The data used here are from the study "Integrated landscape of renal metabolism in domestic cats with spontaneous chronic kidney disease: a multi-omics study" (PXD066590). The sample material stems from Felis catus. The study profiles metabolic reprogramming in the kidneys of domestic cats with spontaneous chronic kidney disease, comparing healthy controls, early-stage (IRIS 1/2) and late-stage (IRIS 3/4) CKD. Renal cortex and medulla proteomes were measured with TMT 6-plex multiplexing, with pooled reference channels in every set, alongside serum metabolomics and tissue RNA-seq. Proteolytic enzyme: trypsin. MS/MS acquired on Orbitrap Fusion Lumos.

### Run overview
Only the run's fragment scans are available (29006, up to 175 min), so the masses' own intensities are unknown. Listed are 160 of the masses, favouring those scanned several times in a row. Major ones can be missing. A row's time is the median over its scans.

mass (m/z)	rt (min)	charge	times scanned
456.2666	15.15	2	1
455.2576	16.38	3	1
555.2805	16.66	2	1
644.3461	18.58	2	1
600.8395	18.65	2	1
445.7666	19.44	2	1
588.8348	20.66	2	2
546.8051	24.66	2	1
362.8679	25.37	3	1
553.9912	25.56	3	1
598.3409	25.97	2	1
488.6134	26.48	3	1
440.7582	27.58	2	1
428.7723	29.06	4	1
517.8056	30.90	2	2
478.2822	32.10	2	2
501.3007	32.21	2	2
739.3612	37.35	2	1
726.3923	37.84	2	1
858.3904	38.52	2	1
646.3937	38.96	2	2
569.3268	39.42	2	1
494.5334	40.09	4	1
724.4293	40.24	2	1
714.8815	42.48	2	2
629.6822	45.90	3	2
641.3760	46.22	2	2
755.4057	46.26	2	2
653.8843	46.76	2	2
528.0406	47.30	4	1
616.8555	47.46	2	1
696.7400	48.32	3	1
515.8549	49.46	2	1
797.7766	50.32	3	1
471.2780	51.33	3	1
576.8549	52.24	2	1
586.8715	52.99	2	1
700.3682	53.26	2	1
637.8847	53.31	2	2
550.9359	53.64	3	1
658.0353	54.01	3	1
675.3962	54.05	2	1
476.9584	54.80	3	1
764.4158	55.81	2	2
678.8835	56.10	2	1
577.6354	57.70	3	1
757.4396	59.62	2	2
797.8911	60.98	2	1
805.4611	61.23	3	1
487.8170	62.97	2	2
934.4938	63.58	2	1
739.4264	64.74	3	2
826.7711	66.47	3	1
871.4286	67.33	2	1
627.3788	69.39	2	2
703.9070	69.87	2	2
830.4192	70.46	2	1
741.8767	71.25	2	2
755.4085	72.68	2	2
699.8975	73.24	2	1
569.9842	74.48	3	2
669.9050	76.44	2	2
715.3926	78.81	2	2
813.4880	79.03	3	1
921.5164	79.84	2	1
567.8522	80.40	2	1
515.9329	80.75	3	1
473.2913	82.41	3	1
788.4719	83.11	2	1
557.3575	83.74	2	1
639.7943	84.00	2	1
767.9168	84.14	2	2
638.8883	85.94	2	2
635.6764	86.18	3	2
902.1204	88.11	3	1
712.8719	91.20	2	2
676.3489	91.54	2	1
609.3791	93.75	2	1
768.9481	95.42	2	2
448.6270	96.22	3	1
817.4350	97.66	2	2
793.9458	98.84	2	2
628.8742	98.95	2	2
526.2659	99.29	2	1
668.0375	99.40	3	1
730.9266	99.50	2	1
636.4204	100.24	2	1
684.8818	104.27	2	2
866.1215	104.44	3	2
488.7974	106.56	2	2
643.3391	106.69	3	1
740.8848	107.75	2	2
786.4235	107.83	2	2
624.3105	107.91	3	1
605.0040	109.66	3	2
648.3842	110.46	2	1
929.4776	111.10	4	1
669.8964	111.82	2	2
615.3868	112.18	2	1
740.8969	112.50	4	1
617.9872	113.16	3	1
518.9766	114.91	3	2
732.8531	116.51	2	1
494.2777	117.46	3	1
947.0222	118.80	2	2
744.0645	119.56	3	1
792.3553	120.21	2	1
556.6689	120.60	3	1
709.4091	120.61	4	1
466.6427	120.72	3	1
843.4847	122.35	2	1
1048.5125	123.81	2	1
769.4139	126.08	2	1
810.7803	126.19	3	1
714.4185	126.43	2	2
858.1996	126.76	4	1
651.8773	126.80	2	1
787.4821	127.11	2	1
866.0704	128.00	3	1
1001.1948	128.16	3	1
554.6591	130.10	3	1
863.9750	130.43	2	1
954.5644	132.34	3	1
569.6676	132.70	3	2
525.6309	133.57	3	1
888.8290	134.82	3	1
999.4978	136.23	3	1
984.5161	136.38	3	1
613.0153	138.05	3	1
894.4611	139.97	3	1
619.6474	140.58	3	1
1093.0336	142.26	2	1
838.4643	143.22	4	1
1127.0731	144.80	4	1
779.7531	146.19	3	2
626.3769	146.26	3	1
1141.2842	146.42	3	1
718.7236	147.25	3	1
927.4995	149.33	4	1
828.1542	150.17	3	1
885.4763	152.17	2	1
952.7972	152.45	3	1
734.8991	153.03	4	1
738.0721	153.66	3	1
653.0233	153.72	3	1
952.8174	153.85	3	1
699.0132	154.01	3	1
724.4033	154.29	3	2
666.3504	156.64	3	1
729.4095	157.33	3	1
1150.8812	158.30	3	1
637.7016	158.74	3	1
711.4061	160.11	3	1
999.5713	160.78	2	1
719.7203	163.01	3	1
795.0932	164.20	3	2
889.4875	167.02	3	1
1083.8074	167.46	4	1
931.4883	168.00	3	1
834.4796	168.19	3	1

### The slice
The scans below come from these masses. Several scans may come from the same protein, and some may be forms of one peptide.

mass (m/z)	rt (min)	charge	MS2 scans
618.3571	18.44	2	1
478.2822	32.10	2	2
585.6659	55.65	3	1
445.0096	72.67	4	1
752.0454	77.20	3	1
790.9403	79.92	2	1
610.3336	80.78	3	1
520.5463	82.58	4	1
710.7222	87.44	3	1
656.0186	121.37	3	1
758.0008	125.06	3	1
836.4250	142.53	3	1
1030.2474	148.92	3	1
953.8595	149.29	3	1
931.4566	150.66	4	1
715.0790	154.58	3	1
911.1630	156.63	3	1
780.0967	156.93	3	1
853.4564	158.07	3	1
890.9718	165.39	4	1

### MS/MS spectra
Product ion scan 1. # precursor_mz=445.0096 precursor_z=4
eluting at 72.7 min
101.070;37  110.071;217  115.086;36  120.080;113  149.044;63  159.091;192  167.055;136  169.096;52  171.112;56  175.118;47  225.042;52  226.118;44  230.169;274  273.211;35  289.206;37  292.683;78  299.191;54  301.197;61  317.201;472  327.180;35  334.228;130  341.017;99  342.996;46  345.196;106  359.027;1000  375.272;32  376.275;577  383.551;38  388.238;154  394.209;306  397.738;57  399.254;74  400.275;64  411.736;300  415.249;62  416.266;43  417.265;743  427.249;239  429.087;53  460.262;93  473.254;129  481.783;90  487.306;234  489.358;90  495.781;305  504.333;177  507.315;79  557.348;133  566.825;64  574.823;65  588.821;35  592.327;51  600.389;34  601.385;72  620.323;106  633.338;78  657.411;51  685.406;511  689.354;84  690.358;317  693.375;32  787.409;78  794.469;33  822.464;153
Match: (tmt)-DVLQHPAWPQK(tmt) (confidence 99%)
What each peak is:
m/z 376.28: y1
m/z 685.41: b4
m/z 317.20: a1
m/z 495.78: b7++
m/z 411.74: b5++
m/z 230.17: intact tag
m/z 487.31: y2-NH3
m/z 110.07: immonium H
m/z 159.09: immonium W
m/z 504.33: y2
m/z 822.46: b5
m/z 557.35: b3
m/z 345.20: b1
m/z 460.26: b6++
m/z 292.68: y3-NH3++
m/z 601.39: y3
m/z 301.20: y3++
m/z 169.10: int. PA
m/z 657.41: a4
m/z 226.12: int. PQ
m/z 416.27: a2
m/z 101.07: immonium Q
m/z 588.82: b8++
m/z 794.47: a5

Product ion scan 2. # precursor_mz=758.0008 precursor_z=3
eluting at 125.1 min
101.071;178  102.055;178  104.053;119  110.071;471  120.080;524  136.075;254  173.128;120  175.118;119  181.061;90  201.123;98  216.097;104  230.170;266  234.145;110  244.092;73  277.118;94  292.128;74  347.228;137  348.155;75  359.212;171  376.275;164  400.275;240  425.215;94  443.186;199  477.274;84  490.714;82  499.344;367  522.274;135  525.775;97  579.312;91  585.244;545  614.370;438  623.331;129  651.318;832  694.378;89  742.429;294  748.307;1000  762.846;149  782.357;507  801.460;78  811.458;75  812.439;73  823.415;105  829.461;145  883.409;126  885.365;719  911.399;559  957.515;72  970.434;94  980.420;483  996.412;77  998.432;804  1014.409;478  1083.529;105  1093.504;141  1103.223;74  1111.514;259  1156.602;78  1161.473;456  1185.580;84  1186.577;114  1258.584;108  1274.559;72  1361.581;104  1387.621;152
Match: (tmt)-EYEMESLFEHYC(cam)YSR (confidence 99%)
What each peak is:
m/z 748.31: y5
m/z 651.32: b3
m/z 998.43: b6
m/z 885.37: y6
m/z 911.40: b5
m/z 585.24: y4
m/z 120.08: immonium F
m/z 782.36: b4
m/z 980.42: b6-H2O
m/z 1014.41: y7
m/z 110.07: immonium H
m/z 1161.47: y8
m/z 230.17: intact tag
m/z 1111.51: b7
m/z 136.08: immonium Y
m/z 443.19: y6++
m/z 102.06: immonium E
m/z 359.21: b1
m/z 1387.62: b9
m/z 762.85: b10++
m/z 1093.50: b7-H2O
m/z 522.27: b2
m/z 883.41: a5
m/z 173.13: int. SL-CO
m/z 175.12: y1
m/z 104.05: immonium M
m/z 1258.58: b8
m/z 1361.58: y10
m/z 201.12: int. SL
m/z 970.43: a6
m/z 425.22: y3
m/z 277.12: int. FE
m/z 1274.56: y9

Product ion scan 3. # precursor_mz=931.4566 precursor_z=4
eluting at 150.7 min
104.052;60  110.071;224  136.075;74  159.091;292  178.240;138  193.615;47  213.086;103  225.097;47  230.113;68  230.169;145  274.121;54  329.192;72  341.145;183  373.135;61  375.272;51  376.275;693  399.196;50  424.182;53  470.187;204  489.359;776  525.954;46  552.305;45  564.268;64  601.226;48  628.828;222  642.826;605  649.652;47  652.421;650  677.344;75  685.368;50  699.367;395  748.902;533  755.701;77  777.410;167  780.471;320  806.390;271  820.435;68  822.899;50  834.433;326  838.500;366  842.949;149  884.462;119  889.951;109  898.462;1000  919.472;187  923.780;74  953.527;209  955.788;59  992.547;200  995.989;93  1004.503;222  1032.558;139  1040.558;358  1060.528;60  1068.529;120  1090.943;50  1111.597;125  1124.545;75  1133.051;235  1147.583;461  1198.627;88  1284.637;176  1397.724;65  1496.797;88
Match: (tmt)-SC(cam)SLEIIDHIVGNQPDQEMESASDWYLK(tmt) (confidence 99%)
What each peak is:
m/z 898.46: b14++
m/z 489.36: y2
m/z 376.28: y1
m/z 652.42: y3
m/z 642.83: b9++
m/z 748.90: b11++
m/z 1147.58: b8
m/z 699.37: b10++
m/z 838.50: y4
m/z 1040.56: y6
m/z 834.43: b13++
m/z 159.09: immonium W
m/z 806.39: b5
m/z 1133.05: b18++
m/z 110.07: immonium H
m/z 1004.50: b16++
m/z 953.53: y5
m/z 470.19: int. PDQE
m/z 919.47: b6
m/z 341.15: int. QPD
m/z 1284.64: b9
m/z 777.41: b12++
m/z 230.17: intact tag
m/z 1032.56: b7
m/z 1111.60: y7
m/z 1068.53: b17++
m/z 889.95: b14-NH3++
m/z 213.09: int. PD
m/z 995.99: b16-NH3++
m/z 1496.80: b11
m/z 1198.63: y8
m/z 1124.55: b18-NH3++
m/z 677.34: b4
m/z 136.08: immonium Y
m/z 1397.72: b10
m/z 564.27: b3
m/z 373.14: int. DQE
m/z 104.05: immonium M
m/z 399.20: int. VGNQ
m/z 601.23: int. PDQEM

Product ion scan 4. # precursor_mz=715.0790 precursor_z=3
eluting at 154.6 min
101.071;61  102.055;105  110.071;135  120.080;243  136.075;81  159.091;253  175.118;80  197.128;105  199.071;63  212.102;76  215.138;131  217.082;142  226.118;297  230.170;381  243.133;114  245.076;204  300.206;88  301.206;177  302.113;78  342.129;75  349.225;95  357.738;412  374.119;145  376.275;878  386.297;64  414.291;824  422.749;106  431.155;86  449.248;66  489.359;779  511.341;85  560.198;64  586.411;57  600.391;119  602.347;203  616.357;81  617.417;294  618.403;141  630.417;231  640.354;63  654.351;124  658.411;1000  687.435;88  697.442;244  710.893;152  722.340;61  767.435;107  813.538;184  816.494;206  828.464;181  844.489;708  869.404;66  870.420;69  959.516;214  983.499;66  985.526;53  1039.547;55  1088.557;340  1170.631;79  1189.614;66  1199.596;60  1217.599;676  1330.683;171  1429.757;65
Match: (tmt)-ALPFWN(deam)EEIVPQIK(tmt) (confidence 99%)
What each peak is:
m/z 658.41: b4
m/z 376.28: y1
m/z 414.29: b2
m/z 489.36: y2
m/z 844.49: b5
m/z 1217.60: b8
m/z 357.74: y4++
m/z 230.17: intact tag
m/z 1088.56: b7
m/z 226.12: int. PQ
m/z 617.42: y3
m/z 159.09: immonium W
m/z 697.44: y4-NH3
m/z 120.08: immonium F
m/z 630.42: a4
m/z 959.52: b6
m/z 816.49: a5
m/z 245.08: int. N(deam)E
m/z 813.54: y5
m/z 301.21: b1
m/z 1330.68: b9
m/z 374.12: int. N(deam)EE
m/z 217.08: int. N(deam)E-CO
m/z 215.14: int. EI-CO
m/z 600.39: y3-NH3
m/z 243.13: int. EI
m/z 102.06: immonium E
m/z 197.13: int. VP
m/z 349.23: y4-NH3++
m/z 431.16: int. WN(deam)E
m/z 511.34: b3
m/z 302.11: int. WN(deam)
m/z 1189.61: a8
m/z 1429.76: b10
m/z 386.30: a2
m/z 560.20: int. WN(deam)EE
m/z 101.07: immonium Q
m/z 1199.60: b8-H2O

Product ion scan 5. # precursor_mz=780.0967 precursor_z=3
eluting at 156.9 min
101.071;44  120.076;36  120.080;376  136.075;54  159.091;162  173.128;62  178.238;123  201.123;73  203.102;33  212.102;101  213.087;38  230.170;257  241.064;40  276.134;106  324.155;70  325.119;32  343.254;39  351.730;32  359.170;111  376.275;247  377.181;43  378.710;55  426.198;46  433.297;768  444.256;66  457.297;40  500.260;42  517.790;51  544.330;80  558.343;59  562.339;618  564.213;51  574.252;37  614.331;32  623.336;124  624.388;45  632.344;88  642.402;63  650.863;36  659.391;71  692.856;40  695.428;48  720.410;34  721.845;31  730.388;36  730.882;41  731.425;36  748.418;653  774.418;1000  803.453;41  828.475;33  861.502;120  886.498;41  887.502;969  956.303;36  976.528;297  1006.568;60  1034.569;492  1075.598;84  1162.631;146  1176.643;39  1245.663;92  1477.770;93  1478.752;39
Match: (tmt)-INTTDIFQTVDLWEGK(tmt) (confidence 99%)
What each peak is:
m/z 774.42: b5
m/z 887.50: b6
m/z 433.30: y2
m/z 748.42: y4
m/z 562.34: y3
m/z 1034.57: b7
m/z 120.08: immonium F
m/z 976.53: y6
m/z 230.17: intact tag
m/z 376.28: y1
m/z 159.09: immonium W
m/z 1162.63: b8
m/z 861.50: y5
m/z 359.17: int. FQT-H2O
m/z 276.13: int. FQ
m/z 1477.77: b11
m/z 1245.66: b9-H2O
m/z 1075.60: y7
m/z 544.33: y3-H2O
m/z 201.12: int. TV
m/z 659.39: b4
m/z 173.13: int. TV-CO
m/z 558.34: b3
m/z 101.07: immonium Q
m/z 377.18: int. FQT
m/z 457.30: b2
m/z 1176.64: y8
m/z 343.25: b1
m/z 203.10: int. TT

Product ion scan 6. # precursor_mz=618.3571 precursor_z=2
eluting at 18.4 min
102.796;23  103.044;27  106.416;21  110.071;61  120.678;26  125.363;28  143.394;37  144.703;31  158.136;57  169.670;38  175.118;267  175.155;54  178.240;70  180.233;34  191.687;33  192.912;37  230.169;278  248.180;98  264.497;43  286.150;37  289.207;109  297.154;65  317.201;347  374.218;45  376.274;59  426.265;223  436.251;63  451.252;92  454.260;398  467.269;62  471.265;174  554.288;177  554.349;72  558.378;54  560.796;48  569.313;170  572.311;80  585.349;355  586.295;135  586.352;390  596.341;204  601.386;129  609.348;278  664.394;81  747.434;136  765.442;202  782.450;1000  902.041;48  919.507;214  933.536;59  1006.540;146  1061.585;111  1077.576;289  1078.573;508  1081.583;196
Match: (tmt)-SHPLTPAQR (confidence 99%)
What each peak is:
m/z 782.45: y7
m/z 454.26: b2
m/z 317.20: b1
m/z 230.17: intact tag
m/z 609.35: precursor-H2O++
m/z 175.12: y1
m/z 426.27: a2
m/z 919.51: y8
m/z 765.44: b5
m/z 471.27: y4
m/z 747.43: b5-H2O
m/z 1061.59: b8
m/z 289.21: a1
m/z 451.25: y8-H2O++
m/z 664.39: b4
m/z 572.31: y5
m/z 297.15: int. PAQ
m/z 436.25: b2-H2O
m/z 467.27: b7++
m/z 110.07: immonium H
m/z 933.54: b7
m/z 286.15: y2-NH3

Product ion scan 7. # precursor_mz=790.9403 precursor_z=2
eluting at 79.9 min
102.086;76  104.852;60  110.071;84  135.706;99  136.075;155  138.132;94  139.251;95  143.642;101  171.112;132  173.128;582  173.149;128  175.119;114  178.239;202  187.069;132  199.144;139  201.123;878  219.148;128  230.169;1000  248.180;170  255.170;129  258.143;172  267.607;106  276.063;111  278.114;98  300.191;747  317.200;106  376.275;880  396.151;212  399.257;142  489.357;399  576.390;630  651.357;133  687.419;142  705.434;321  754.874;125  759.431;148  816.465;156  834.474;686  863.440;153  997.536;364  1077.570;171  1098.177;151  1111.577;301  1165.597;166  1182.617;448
Match: SIVVANYEESIK(tmt) (confidence 99%)
What each peak is:
m/z 230.17: intact tag
m/z 376.28: y1
m/z 201.12: b2
m/z 300.19: b3
m/z 834.47: y5
m/z 576.39: y3
m/z 173.13: a2
m/z 1182.62: y8
m/z 489.36: y2
m/z 997.54: y6
m/z 705.43: y4
m/z 1111.58: y7
m/z 1165.60: y8-NH3
m/z 816.47: y5-H2O
m/z 136.08: immonium Y
m/z 687.42: y4-H2O
m/z 399.26: b4
m/z 199.14: int. VV
m/z 171.11: int. VA
m/z 278.11: int. NY

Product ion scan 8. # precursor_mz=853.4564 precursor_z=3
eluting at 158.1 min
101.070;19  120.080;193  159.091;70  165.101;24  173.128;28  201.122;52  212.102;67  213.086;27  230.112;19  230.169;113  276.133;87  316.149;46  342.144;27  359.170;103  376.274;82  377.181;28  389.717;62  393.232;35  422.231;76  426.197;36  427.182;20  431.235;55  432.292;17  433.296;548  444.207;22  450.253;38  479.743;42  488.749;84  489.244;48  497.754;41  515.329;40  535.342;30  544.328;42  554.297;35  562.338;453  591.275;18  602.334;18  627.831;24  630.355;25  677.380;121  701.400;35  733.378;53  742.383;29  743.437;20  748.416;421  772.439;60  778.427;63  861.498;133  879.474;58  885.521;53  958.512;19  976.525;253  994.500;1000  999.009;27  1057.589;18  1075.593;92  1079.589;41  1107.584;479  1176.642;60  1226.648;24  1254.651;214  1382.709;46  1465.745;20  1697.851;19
Relative to scan 5, the neutral mass is about 220.08 Da heavier. Recurring here: that scan's y1, y2, y3, y4, y5, y6, y7 and y8. Shifted by that mass: that scan's b2 to 677.38 (b4 here), b3 to 778.43 (b5 here), b4 to 879.47 (b6 here), b5 to 994.50 (b7 here), b6 to 1107.58 (b8 here).
Match: (tmt)-YGINTTDIFQTVDLWEGK(tmt) (confidence 99%)
What each peak is:
m/z 994.50: b7
m/z 433.30: y2
m/z 1107.58: b8
m/z 562.34: y3
m/z 748.42: y4
m/z 976.53: y6
m/z 1254.65: b9
m/z 120.08: immonium F
m/z 861.50: y5
m/z 677.38: b4
m/z 230.17: intact tag
m/z 359.17: int. FQT-H2O
m/z 1075.59: y7
m/z 276.13: int. FQ
m/z 376.27: y1
m/z 159.09: immonium W
m/z 212.10: int. QT-H2O
m/z 778.43: b5
m/z 1176.64: y8
m/z 879.47: b6
m/z 201.12: int. TV
m/z 316.15: int. TVD
m/z 1382.71: b10
m/z 544.33: y3-H2O
m/z 1079.59: a8
m/z 450.25: b2
m/z 393.23: b1
m/z 535.34: a3
m/z 173.13: int. TV-CO
m/z 377.18: int. FQT
m/z 444.21: int. QTVD
m/z 1465.75: b11-H2O
m/z 1697.85: b13
m/z 230.11: int. QT
m/z 958.51: y6-H2O
m/z 101.07: immonium Q
m/z 1057.59: y7-H2O

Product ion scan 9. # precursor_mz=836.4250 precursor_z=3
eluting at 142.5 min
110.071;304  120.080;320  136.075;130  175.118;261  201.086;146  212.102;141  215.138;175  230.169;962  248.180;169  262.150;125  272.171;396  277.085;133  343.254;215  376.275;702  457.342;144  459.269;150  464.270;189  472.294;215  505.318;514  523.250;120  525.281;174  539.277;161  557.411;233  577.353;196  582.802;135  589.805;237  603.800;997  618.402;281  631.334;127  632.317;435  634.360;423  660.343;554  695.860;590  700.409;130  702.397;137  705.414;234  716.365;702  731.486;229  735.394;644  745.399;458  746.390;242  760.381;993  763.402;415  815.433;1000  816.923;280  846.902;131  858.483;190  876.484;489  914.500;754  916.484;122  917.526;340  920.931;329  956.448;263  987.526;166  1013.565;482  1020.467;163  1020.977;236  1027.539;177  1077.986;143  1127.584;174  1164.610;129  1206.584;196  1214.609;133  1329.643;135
Match: (tmt)-IEEDVVVTDSGM(ox)ELLTC(cam)VPR (confidence 99%)
What each peak is:
m/z 815.43: b5
m/z 230.17: intact tag
m/z 914.50: b6
m/z 716.37: b4
m/z 1013.57: b7
m/z 745.40: y6
m/z 632.32: y5
m/z 272.17: y2
m/z 175.12: y1
m/z 472.29: b2
m/z 343.25: b1
m/z 858.48: y7
m/z 1127.58: y10-CH4SO
m/z 987.53: y8
m/z 1329.64: y12-CH4SO
m/z 1214.61: y11-CH4SO

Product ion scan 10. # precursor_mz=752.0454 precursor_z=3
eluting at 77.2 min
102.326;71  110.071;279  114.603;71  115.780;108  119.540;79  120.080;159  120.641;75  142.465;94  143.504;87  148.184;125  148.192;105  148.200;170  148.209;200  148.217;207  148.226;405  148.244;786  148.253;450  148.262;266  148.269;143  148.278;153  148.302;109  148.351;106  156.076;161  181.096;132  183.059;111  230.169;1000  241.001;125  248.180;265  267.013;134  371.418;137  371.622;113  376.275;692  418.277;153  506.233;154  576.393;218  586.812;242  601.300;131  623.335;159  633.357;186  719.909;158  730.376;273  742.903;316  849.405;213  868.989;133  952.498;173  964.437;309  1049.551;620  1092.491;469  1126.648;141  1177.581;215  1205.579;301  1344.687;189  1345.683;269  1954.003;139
Match: RYADLTEDQLPSC(cam)ESLK(tmt) (confidence 99%)
What each peak is:
m/z 230.17: intact tag
m/z 376.28: y1
m/z 1049.55: y7
m/z 1092.49: b9
m/z 964.44: b8
m/z 1205.58: b10
m/z 576.39: y3
m/z 1177.58: a10
m/z 849.41: b7
m/z 952.50: y6
m/z 506.23: b4

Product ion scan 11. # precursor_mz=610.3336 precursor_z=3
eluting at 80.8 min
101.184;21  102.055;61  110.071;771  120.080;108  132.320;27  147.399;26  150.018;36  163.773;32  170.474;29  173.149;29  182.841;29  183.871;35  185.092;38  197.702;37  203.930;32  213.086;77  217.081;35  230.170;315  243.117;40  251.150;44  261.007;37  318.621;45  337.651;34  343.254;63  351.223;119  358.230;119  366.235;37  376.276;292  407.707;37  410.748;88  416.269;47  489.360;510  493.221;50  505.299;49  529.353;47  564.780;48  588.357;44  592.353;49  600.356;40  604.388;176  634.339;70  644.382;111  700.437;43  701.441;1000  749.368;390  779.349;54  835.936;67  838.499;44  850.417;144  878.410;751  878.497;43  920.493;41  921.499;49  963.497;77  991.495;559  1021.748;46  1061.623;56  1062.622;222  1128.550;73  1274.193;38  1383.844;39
Match: (tmt)-QFEDELHPDLK(tmt) (confidence 99%)
What each peak is:
m/z 701.44: y4
m/z 110.07: immonium H
m/z 878.41: b5
m/z 991.50: b6
m/z 489.36: y2
m/z 749.37: b4
m/z 230.17: intact tag
m/z 376.28: y1
m/z 1062.62: y7-H2O
m/z 604.39: y3
m/z 850.42: a5
m/z 358.23: b1
m/z 351.22: y4++
m/z 120.08: immonium F
m/z 410.75: y5-H2O++
m/z 213.09: int. PD
m/z 963.50: a6
m/z 1128.55: b7
m/z 634.34: b3
m/z 102.06: immonium E
m/z 505.30: b2
m/z 564.78: b7++
m/z 838.50: y5
m/z 251.15: int. LH
m/z 185.09: int. PD-CO

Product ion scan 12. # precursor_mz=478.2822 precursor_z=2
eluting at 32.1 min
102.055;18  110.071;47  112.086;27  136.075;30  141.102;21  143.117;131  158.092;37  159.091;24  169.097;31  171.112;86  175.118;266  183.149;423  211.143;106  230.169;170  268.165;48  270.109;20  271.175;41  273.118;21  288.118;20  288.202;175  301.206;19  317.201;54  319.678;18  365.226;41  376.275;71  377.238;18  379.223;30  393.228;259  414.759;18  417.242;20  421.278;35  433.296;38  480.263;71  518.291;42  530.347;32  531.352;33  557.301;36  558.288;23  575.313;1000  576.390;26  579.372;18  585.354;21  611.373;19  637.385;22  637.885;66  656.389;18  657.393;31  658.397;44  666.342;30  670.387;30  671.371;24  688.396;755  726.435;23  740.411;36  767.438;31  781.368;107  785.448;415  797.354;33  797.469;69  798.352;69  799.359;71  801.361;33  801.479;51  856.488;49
Match: unassigned

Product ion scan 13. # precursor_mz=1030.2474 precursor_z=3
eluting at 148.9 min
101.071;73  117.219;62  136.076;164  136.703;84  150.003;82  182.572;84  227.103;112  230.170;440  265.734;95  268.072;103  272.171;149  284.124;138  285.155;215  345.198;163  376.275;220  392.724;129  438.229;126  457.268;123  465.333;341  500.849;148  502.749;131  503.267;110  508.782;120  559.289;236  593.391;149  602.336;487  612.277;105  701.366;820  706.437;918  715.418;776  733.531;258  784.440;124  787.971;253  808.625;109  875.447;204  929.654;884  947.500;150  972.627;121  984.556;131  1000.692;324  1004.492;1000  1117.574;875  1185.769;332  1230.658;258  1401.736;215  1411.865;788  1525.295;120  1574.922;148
Match: (tmt)-DGTVLC(cam)ELINGLYPEGQAPVK(tmt)K(tmt) (confidence 99%)
What each peak is:
m/z 1004.49: b7
m/z 706.44: y9++
m/z 929.65: y4
m/z 1117.57: b8
m/z 1411.87: y9
m/z 715.42: b5
m/z 602.34: b4
m/z 230.17: intact tag
m/z 465.33: y4++
m/z 1185.77: y7
m/z 1000.69: y5
m/z 1230.66: b9
m/z 733.53: y2
m/z 787.97: y10++
m/z 376.28: y1
m/z 1401.74: b11
m/z 285.16: int. ING
m/z 875.45: b6
m/z 136.08: immonium Y
m/z 345.20: b1
m/z 593.39: y7++
m/z 1574.92: y10
m/z 500.85: y5++
m/z 284.12: int. PEG
m/z 227.10: int. PE
m/z 503.27: b3
m/z 101.07: immonium Q

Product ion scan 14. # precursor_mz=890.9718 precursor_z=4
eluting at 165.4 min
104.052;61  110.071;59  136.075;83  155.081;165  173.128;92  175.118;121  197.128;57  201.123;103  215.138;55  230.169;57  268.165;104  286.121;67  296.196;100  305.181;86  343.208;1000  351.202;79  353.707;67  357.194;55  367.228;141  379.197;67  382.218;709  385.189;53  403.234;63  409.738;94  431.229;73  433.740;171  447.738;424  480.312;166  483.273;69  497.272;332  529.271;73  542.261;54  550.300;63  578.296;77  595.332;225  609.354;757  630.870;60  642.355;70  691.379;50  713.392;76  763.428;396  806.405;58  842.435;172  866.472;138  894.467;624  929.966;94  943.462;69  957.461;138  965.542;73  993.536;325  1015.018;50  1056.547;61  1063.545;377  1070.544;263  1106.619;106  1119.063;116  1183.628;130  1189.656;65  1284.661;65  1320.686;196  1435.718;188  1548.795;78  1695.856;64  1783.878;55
Match: (tmt)-HLEPGMVLTVEPGIYFIDHLLDEALADPAR (confidence 99%)
What each peak is:
m/z 343.21: y3
m/z 609.35: b3
m/z 382.22: b5++
m/z 894.47: b6
m/z 447.74: b6++
m/z 763.43: b5
m/z 1063.55: y19++
m/z 497.27: b7++
m/z 993.54: b7
m/z 1070.54: y10
m/z 595.33: b9-H2O++
m/z 1320.69: y12
m/z 1435.72: y13
m/z 842.44: y8
m/z 480.31: b2
m/z 155.08: int. PG
m/z 367.23: b1
m/z 957.46: y9
m/z 866.47: a6
m/z 1183.63: y11
m/z 175.12: y1
m/z 1119.06: y20-H2O++
m/z 1106.62: b8
m/z 268.17: int. PGI
m/z 201.12: int. TV
m/z 929.97: y16++
m/z 173.13: int. TV-CO
m/z 305.18: b3++
m/z 136.08: immonium Y
m/z 1548.80: y14
m/z 578.30: int. PGIYF
m/z 713.39: y7
m/z 529.27: y5
m/z 965.54: a7
m/z 431.23: int. PGIY
m/z 642.36: y6
m/z 286.12: int. PGM
m/z 353.71: b4++
m/z 1189.66: b9-H2O
m/z 1284.66: y23++
m/z 1695.86: y15
m/z 104.05: immonium M
m/z 110.07: immonium H
m/z 197.13: int. LT-H2O
m/z 230.17: intact tag
m/z 215.14: int. LT
m/z 385.19: int. PGMV
m/z 691.38: int. PGIYFI
m/z 1015.02: y18++

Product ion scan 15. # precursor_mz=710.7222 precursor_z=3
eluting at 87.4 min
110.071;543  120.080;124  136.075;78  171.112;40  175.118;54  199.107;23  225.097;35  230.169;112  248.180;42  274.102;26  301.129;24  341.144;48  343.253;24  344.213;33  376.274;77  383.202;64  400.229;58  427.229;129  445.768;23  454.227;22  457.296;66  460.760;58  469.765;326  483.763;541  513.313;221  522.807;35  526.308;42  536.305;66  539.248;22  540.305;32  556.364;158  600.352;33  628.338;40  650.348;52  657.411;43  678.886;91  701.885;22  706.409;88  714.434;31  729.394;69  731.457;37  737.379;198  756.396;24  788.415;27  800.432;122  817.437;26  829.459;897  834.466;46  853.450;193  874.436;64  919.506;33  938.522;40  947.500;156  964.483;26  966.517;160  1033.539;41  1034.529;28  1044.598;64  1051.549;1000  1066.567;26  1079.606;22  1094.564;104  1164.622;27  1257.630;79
Match: (tmt)-NLVTGDHIPTPQDLPQR (confidence 99%)
What each peak is:
m/z 1051.55: y9
m/z 829.46: b6
m/z 110.07: immonium H
m/z 483.76: b7++
m/z 513.31: y4
m/z 737.38: y13++
m/z 853.45: y7
m/z 966.52: b7
m/z 556.36: b3
m/z 427.23: y7++
m/z 230.17: intact tag
m/z 457.30: b2
m/z 383.20: y3-NH3
m/z 400.23: y3
m/z 175.12: y1
m/z 341.14: int. PQD
m/z 657.41: b4
m/z 1033.54: y9-H2O
m/z 938.52: a7
m/z 171.11: int. PT-CO
m/z 628.34: y5
m/z 344.21: b1
m/z 540.31: b8++
m/z 714.43: b5
m/z 1034.53: y9-NH3
m/z 274.10: int. TGD
m/z 756.40: y6
m/z 199.11: int. PT
m/z 454.23: int. PQDL
m/z 1079.61: b8
m/z 539.25: int. PTPQD

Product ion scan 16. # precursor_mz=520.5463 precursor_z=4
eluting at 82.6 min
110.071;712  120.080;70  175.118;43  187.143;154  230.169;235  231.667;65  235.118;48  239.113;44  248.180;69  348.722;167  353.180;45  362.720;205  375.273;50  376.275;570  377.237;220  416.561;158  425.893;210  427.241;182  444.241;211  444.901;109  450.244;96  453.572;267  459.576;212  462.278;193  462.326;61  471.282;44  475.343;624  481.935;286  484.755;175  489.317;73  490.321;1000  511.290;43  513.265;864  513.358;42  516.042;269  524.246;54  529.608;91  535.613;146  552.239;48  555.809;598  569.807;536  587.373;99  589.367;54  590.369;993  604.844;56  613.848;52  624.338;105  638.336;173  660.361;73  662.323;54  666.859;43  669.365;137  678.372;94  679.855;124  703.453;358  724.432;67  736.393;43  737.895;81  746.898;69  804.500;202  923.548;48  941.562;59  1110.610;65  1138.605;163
Match: (tmt)-FIPHEN(deam)GIHTIDVK(tmt) (confidence 99%)
What each peak is:
m/z 490.32: b2
m/z 590.37: y3
m/z 513.27: b7++
m/z 110.07: immonium H
m/z 475.34: y2
m/z 376.28: y1
m/z 569.81: b8++
m/z 703.45: y4
m/z 516.04: precursor-H2O++++
m/z 230.17: intact tag
m/z 377.24: b1
m/z 459.58: b10+++
m/z 425.89: b9+++
m/z 362.72: b4++
m/z 804.50: y5
m/z 462.28: y6-H2O++
m/z 427.24: b5++
m/z 484.76: b6++
m/z 638.34: b9++
m/z 1138.61: b8
m/z 535.61: b12+++
m/z 669.37: y10-H2O++
m/z 679.86: b10-H2O++
m/z 587.37: b3
m/z 678.37: y10++
m/z 737.90: y11-H2O++
m/z 120.08: immonium F
m/z 746.90: y11++
m/z 724.43: b4
m/z 1110.61: a8
m/z 462.33: a2
m/z 941.56: y6
m/z 604.84: y9-H2O++
m/z 613.85: y9++
m/z 235.12: int. PH
m/z 923.55: y6-H2O
m/z 471.28: y6++
m/z 239.11: int. HT
m/z 736.39: b11-H2O++

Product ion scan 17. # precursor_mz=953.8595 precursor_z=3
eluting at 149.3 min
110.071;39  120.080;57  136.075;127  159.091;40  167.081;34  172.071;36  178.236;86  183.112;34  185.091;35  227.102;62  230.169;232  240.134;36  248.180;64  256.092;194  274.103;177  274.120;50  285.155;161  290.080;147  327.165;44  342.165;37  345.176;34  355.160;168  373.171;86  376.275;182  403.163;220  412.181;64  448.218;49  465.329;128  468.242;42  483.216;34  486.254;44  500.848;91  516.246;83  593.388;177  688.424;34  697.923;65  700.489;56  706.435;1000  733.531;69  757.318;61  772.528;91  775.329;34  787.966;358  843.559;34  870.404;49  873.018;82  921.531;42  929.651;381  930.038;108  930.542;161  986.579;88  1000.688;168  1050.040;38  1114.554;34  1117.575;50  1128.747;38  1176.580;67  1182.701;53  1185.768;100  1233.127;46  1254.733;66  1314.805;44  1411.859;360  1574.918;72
Relative to scan 13, this peptide measures about 229.16 Da lighter. The peaks in common include scan 13's y5, y5++, y7, y7++, y9, y9++, y10 and y10++. Moved by the same mass: that scan's b3 to 274.10, b4 to 373.17, b5 to 486.25, b7 to 775.33.
Match: DGTVLC(cam)ELINGLYPEGQAPVK(tmt)K(tmt) (confidence 99%)
What each peak is:
m/z 706.44: y9++
m/z 929.65: y4
m/z 1411.86: y9
m/z 787.97: y10++
m/z 230.17: intact tag
m/z 403.16: int. LC(cam)E
m/z 256.09: b3-H2O
m/z 376.28: y1
m/z 274.10: b3
m/z 593.39: y7++
m/z 355.16: b4-H2O
m/z 1000.69: y5
m/z 930.54: y13++ iso1
m/z 285.16: int. ING
m/z 290.08: int. C(cam)E
m/z 465.33: y4++
m/z 136.08: immonium Y
m/z 930.04: y13++
m/z 1185.77: y7
m/z 500.85: y5++
m/z 986.58: y14++
m/z 373.17: b4
m/z 516.25: int. LC(cam)EL
m/z 873.02: y12++
m/z 1574.92: y10
m/z 733.53: y2
m/z 697.92: y9-NH3++
m/z 412.18: int. PEGQ
m/z 227.10: int. PE
m/z 757.32: b7-H2O
m/z 274.12: int. LC(cam)
m/z 448.22: int. NGLY
m/z 870.40: b8-H2O
m/z 1314.81: y8
m/z 486.25: b5
m/z 921.53: y13-NH3++
m/z 468.24: b5-H2O
m/z 1128.75: y6
m/z 172.07: int. NG
m/z 345.18: a4
m/z 775.33: b7
m/z 483.22: int. PEGQA

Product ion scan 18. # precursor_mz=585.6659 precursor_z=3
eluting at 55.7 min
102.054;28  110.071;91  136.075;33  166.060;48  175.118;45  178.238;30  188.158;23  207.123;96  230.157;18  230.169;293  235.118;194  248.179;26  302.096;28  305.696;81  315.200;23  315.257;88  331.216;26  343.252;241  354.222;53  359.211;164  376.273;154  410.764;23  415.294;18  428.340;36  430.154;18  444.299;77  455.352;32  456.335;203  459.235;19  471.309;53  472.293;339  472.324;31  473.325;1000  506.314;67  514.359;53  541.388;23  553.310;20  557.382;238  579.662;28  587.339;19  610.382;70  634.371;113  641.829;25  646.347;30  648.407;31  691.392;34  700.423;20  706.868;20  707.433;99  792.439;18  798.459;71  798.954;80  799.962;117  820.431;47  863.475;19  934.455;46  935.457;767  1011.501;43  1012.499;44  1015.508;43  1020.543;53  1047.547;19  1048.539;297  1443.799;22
Match: (tmt)-IYQGEDLPHPK(tmt) (confidence 99%)
What each peak is:
m/z 473.33: y2
m/z 935.46: b6
m/z 1048.54: b7
m/z 230.17: intact tag
m/z 343.25: b1
m/z 235.12: int. PH
m/z 376.27: y1
m/z 634.37: b3
m/z 707.43: y4
m/z 207.12: int. PH-CO
m/z 110.07: immonium H
m/z 315.26: a1
m/z 305.70: y3++
m/z 610.38: y3
m/z 506.31: b2
m/z 354.22: y4++
m/z 1020.54: a7
m/z 820.43: b5
m/z 691.39: b4
m/z 136.08: immonium Y
m/z 302.10: int. GED
m/z 102.05: immonium E
m/z 579.66: precursor-H2O+++
m/z 641.83: b9++
m/z 410.76: y5++
m/z 706.87: y10++
m/z 430.15: int. QGED
m/z 792.44: a5

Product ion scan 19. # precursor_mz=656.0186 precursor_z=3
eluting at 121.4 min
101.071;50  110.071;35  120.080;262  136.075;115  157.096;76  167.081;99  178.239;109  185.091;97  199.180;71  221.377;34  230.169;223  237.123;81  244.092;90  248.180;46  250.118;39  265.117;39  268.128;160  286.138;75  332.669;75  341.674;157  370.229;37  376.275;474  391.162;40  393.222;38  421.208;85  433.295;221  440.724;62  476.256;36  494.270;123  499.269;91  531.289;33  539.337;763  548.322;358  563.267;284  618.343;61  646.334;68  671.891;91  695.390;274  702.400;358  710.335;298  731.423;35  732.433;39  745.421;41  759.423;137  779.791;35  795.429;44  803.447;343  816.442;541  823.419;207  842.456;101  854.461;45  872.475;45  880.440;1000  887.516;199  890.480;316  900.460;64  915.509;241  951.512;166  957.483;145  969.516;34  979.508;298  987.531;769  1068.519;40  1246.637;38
Match: (tmt)-GM(ox)EFLGVPSTYYK(tmt) (confidence 99%)
What each peak is:
m/z 880.44: b6
m/z 987.53: y6
m/z 539.34: y2
m/z 816.44: b6-CH4SO
m/z 376.28: y1
m/z 702.40: y3
m/z 803.45: y4
m/z 890.48: y5
m/z 710.34: b4
m/z 979.51: b7
m/z 563.27: b3
m/z 120.08: immonium F
m/z 915.51: b7-CH4SO
m/z 230.17: intact tag
m/z 823.42: b5
m/z 951.51: a7
m/z 268.13: int. PST-H2O
m/z 759.42: b5-CH4SO
m/z 494.27: y6++
m/z 136.08: immonium Y
m/z 167.08: int. PS-H2O
m/z 185.09: int. PS
m/z 499.27: b3-CH4SO
m/z 237.12: int. TY-CO
m/z 157.10: int. GV
m/z 286.14: int. PST
m/z 646.33: b4-CH4SO
m/z 872.48: y5-H2O
m/z 795.43: a5
m/z 265.12: int. TY
m/z 393.22: y4-H2O++
m/z 1246.64: b10-H2O
m/z 370.23: b2-CH4SO
m/z 969.52: y6-H2O

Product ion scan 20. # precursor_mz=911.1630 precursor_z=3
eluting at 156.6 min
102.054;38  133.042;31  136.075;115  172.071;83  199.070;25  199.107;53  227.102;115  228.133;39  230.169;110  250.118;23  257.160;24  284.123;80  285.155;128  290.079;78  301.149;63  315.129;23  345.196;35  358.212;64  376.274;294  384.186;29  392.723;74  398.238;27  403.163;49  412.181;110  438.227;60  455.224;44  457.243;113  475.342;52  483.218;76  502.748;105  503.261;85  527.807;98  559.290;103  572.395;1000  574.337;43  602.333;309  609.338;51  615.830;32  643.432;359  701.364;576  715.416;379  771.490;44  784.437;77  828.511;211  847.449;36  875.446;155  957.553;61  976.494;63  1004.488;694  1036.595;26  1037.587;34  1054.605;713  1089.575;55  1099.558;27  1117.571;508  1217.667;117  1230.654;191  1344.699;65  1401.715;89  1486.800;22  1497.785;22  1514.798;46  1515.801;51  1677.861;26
Compared with scan 13, the neutral mass is about 357.25 Da lighter. Recurring here: scan 13's b4, b5, b6, b7, b8, b9, b11 and y1. Shifted by that mass, divided by the ion's charge: that scan's y4 to 572.40 (y3 here), y5 to 643.43 (y4 here), y7 to 828.51 (y6 here), y9 to 1054.61 (y8 here), y9++ to 527.81 (y8++ here).
Match: (tmt)-DGTVLC(cam)ELINGLYPEGQAPVK(tmt) (confidence 99%)
What each peak is:
m/z 572.40: y3
m/z 1054.61: y8
m/z 1004.49: b7
m/z 1117.57: b8
m/z 715.42: b5
m/z 643.43: y4
m/z 602.33: b4
m/z 376.27: y1
m/z 828.51: y6
m/z 1230.65: b9
m/z 875.45: b6
m/z 285.16: int. ING
m/z 1217.67: y9
m/z 136.08: immonium Y
m/z 227.10: int. PE
m/z 230.17: intact tag
m/z 412.18: int. PEGQ
m/z 527.81: y8++
m/z 1401.72: b11
m/z 503.26: b3
m/z 172.07: int. NG
m/z 284.12: int. PEG
m/z 290.08: int. C(cam)E
m/z 483.22: int. PEGQA
m/z 1344.70: b10
m/z 976.49: a7
m/z 957.55: y7
m/z 1089.58: a8
m/z 199.11: int. PE-CO
m/z 475.34: y2
m/z 609.34: y9++
m/z 1515.80: b12 iso1
m/z 403.16: int. LC(cam)E
m/z 1514.80: b12
m/z 771.49: y5
m/z 574.34: a4
m/z 228.13: int. IN
m/z 102.05: immonium E
m/z 847.45: a6
m/z 345.20: b1
m/z 1037.59: y8-NH3
m/z 133.04: immonium C(cam)
m/z 398.24: int. LING
m/z 1099.56: b8-H2O
m/z 1036.60: y8-H2O
m/z 1677.86: b13
m/z 315.13: int. EGQ
m/z 1486.80: a12
m/z 1497.79: b12-NH3

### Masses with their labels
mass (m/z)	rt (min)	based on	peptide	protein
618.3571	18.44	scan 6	(tmt)-SHPLTPAQR	UGT3A2
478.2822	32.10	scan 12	unlabelled	-
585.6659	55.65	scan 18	(tmt)-IYQGEDLPHPK(tmt)	ATL3
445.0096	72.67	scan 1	(tmt)-DVLQHPAWPQK(tmt)	COL18A1
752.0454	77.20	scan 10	RYADLTEDQLPSC(cam)ESLK(tmt)	PGAM1
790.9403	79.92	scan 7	SIVVANYEESIK(tmt)	HPD
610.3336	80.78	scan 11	(tmt)-QFEDELHPDLK(tmt)	PPIL1
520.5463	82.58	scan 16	(tmt)-FIPHEN(deam)GIHTIDVK(tmt)	FLNB
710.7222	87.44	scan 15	(tmt)-NLVTGDHIPTPQDLPQR	GOLPH3L
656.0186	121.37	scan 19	(tmt)-GM(ox)EFLGVPSTYYK(tmt)	HPD
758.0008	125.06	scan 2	(tmt)-EYEMESLFEHYC(cam)YSR	PEPD
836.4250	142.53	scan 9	(tmt)-IEEDVVVTDSGM(ox)ELLTC(cam)VPR	PEPD
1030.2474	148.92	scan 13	(tmt)-DGTVLC(cam)ELINGLYPEGQAPVK(tmt)K(tmt)	TAGLN2
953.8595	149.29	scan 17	DGTVLC(cam)ELINGLYPEGQAPVK(tmt)K(tmt)	TAGLN2
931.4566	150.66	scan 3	(tmt)-SC(cam)SLEIIDHIVGNQPDQEMESASDWYLK(tmt)	HPD
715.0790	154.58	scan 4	(tmt)-ALPFWN(deam)EEIVPQIK(tmt)	PGAM1
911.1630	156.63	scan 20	(tmt)-DGTVLC(cam)ELINGLYPEGQAPVK(tmt)	TAGLN2
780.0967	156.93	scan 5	(tmt)-INTTDIFQTVDLWEGK(tmt)	TAGLN2
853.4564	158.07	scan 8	(tmt)-YGINTTDIFQTVDLWEGK(tmt)	TAGLN2
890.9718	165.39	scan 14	(tmt)-HLEPGMVLTVEPGIYFIDHLLDEALADPAR	PEPD

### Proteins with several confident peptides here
- Scans 2, 9 and 14: 3 peptides of Xaa-Pro dipeptidase (PEPD, A0ABI7X468). These scans cover residues 203-217, 386-415 and 435-454 of its 477 residues.
- Scans 3, 7 and 19: 3 peptides of 4-hydroxyphenylpyruvate dioxygenase (HPD, A0ABI7Z1G3). These scans cover residues 175-202, 226-237 and 285-297 of its 393 residues.
- Scans 4 and 10: 2 peptides of Phosphoglycerate mutase (PGAM1, A0ABI7Y6N8). These scans cover residues 219-235 and 241-254 of its 332 residues.
- Scans 5, 8, 13, 17 and 20: 4 peptides of Transgelin (TAGLN2, A0ABI7XMM5). These scans cover residues 126-147 and 171-188 of its 267 residues.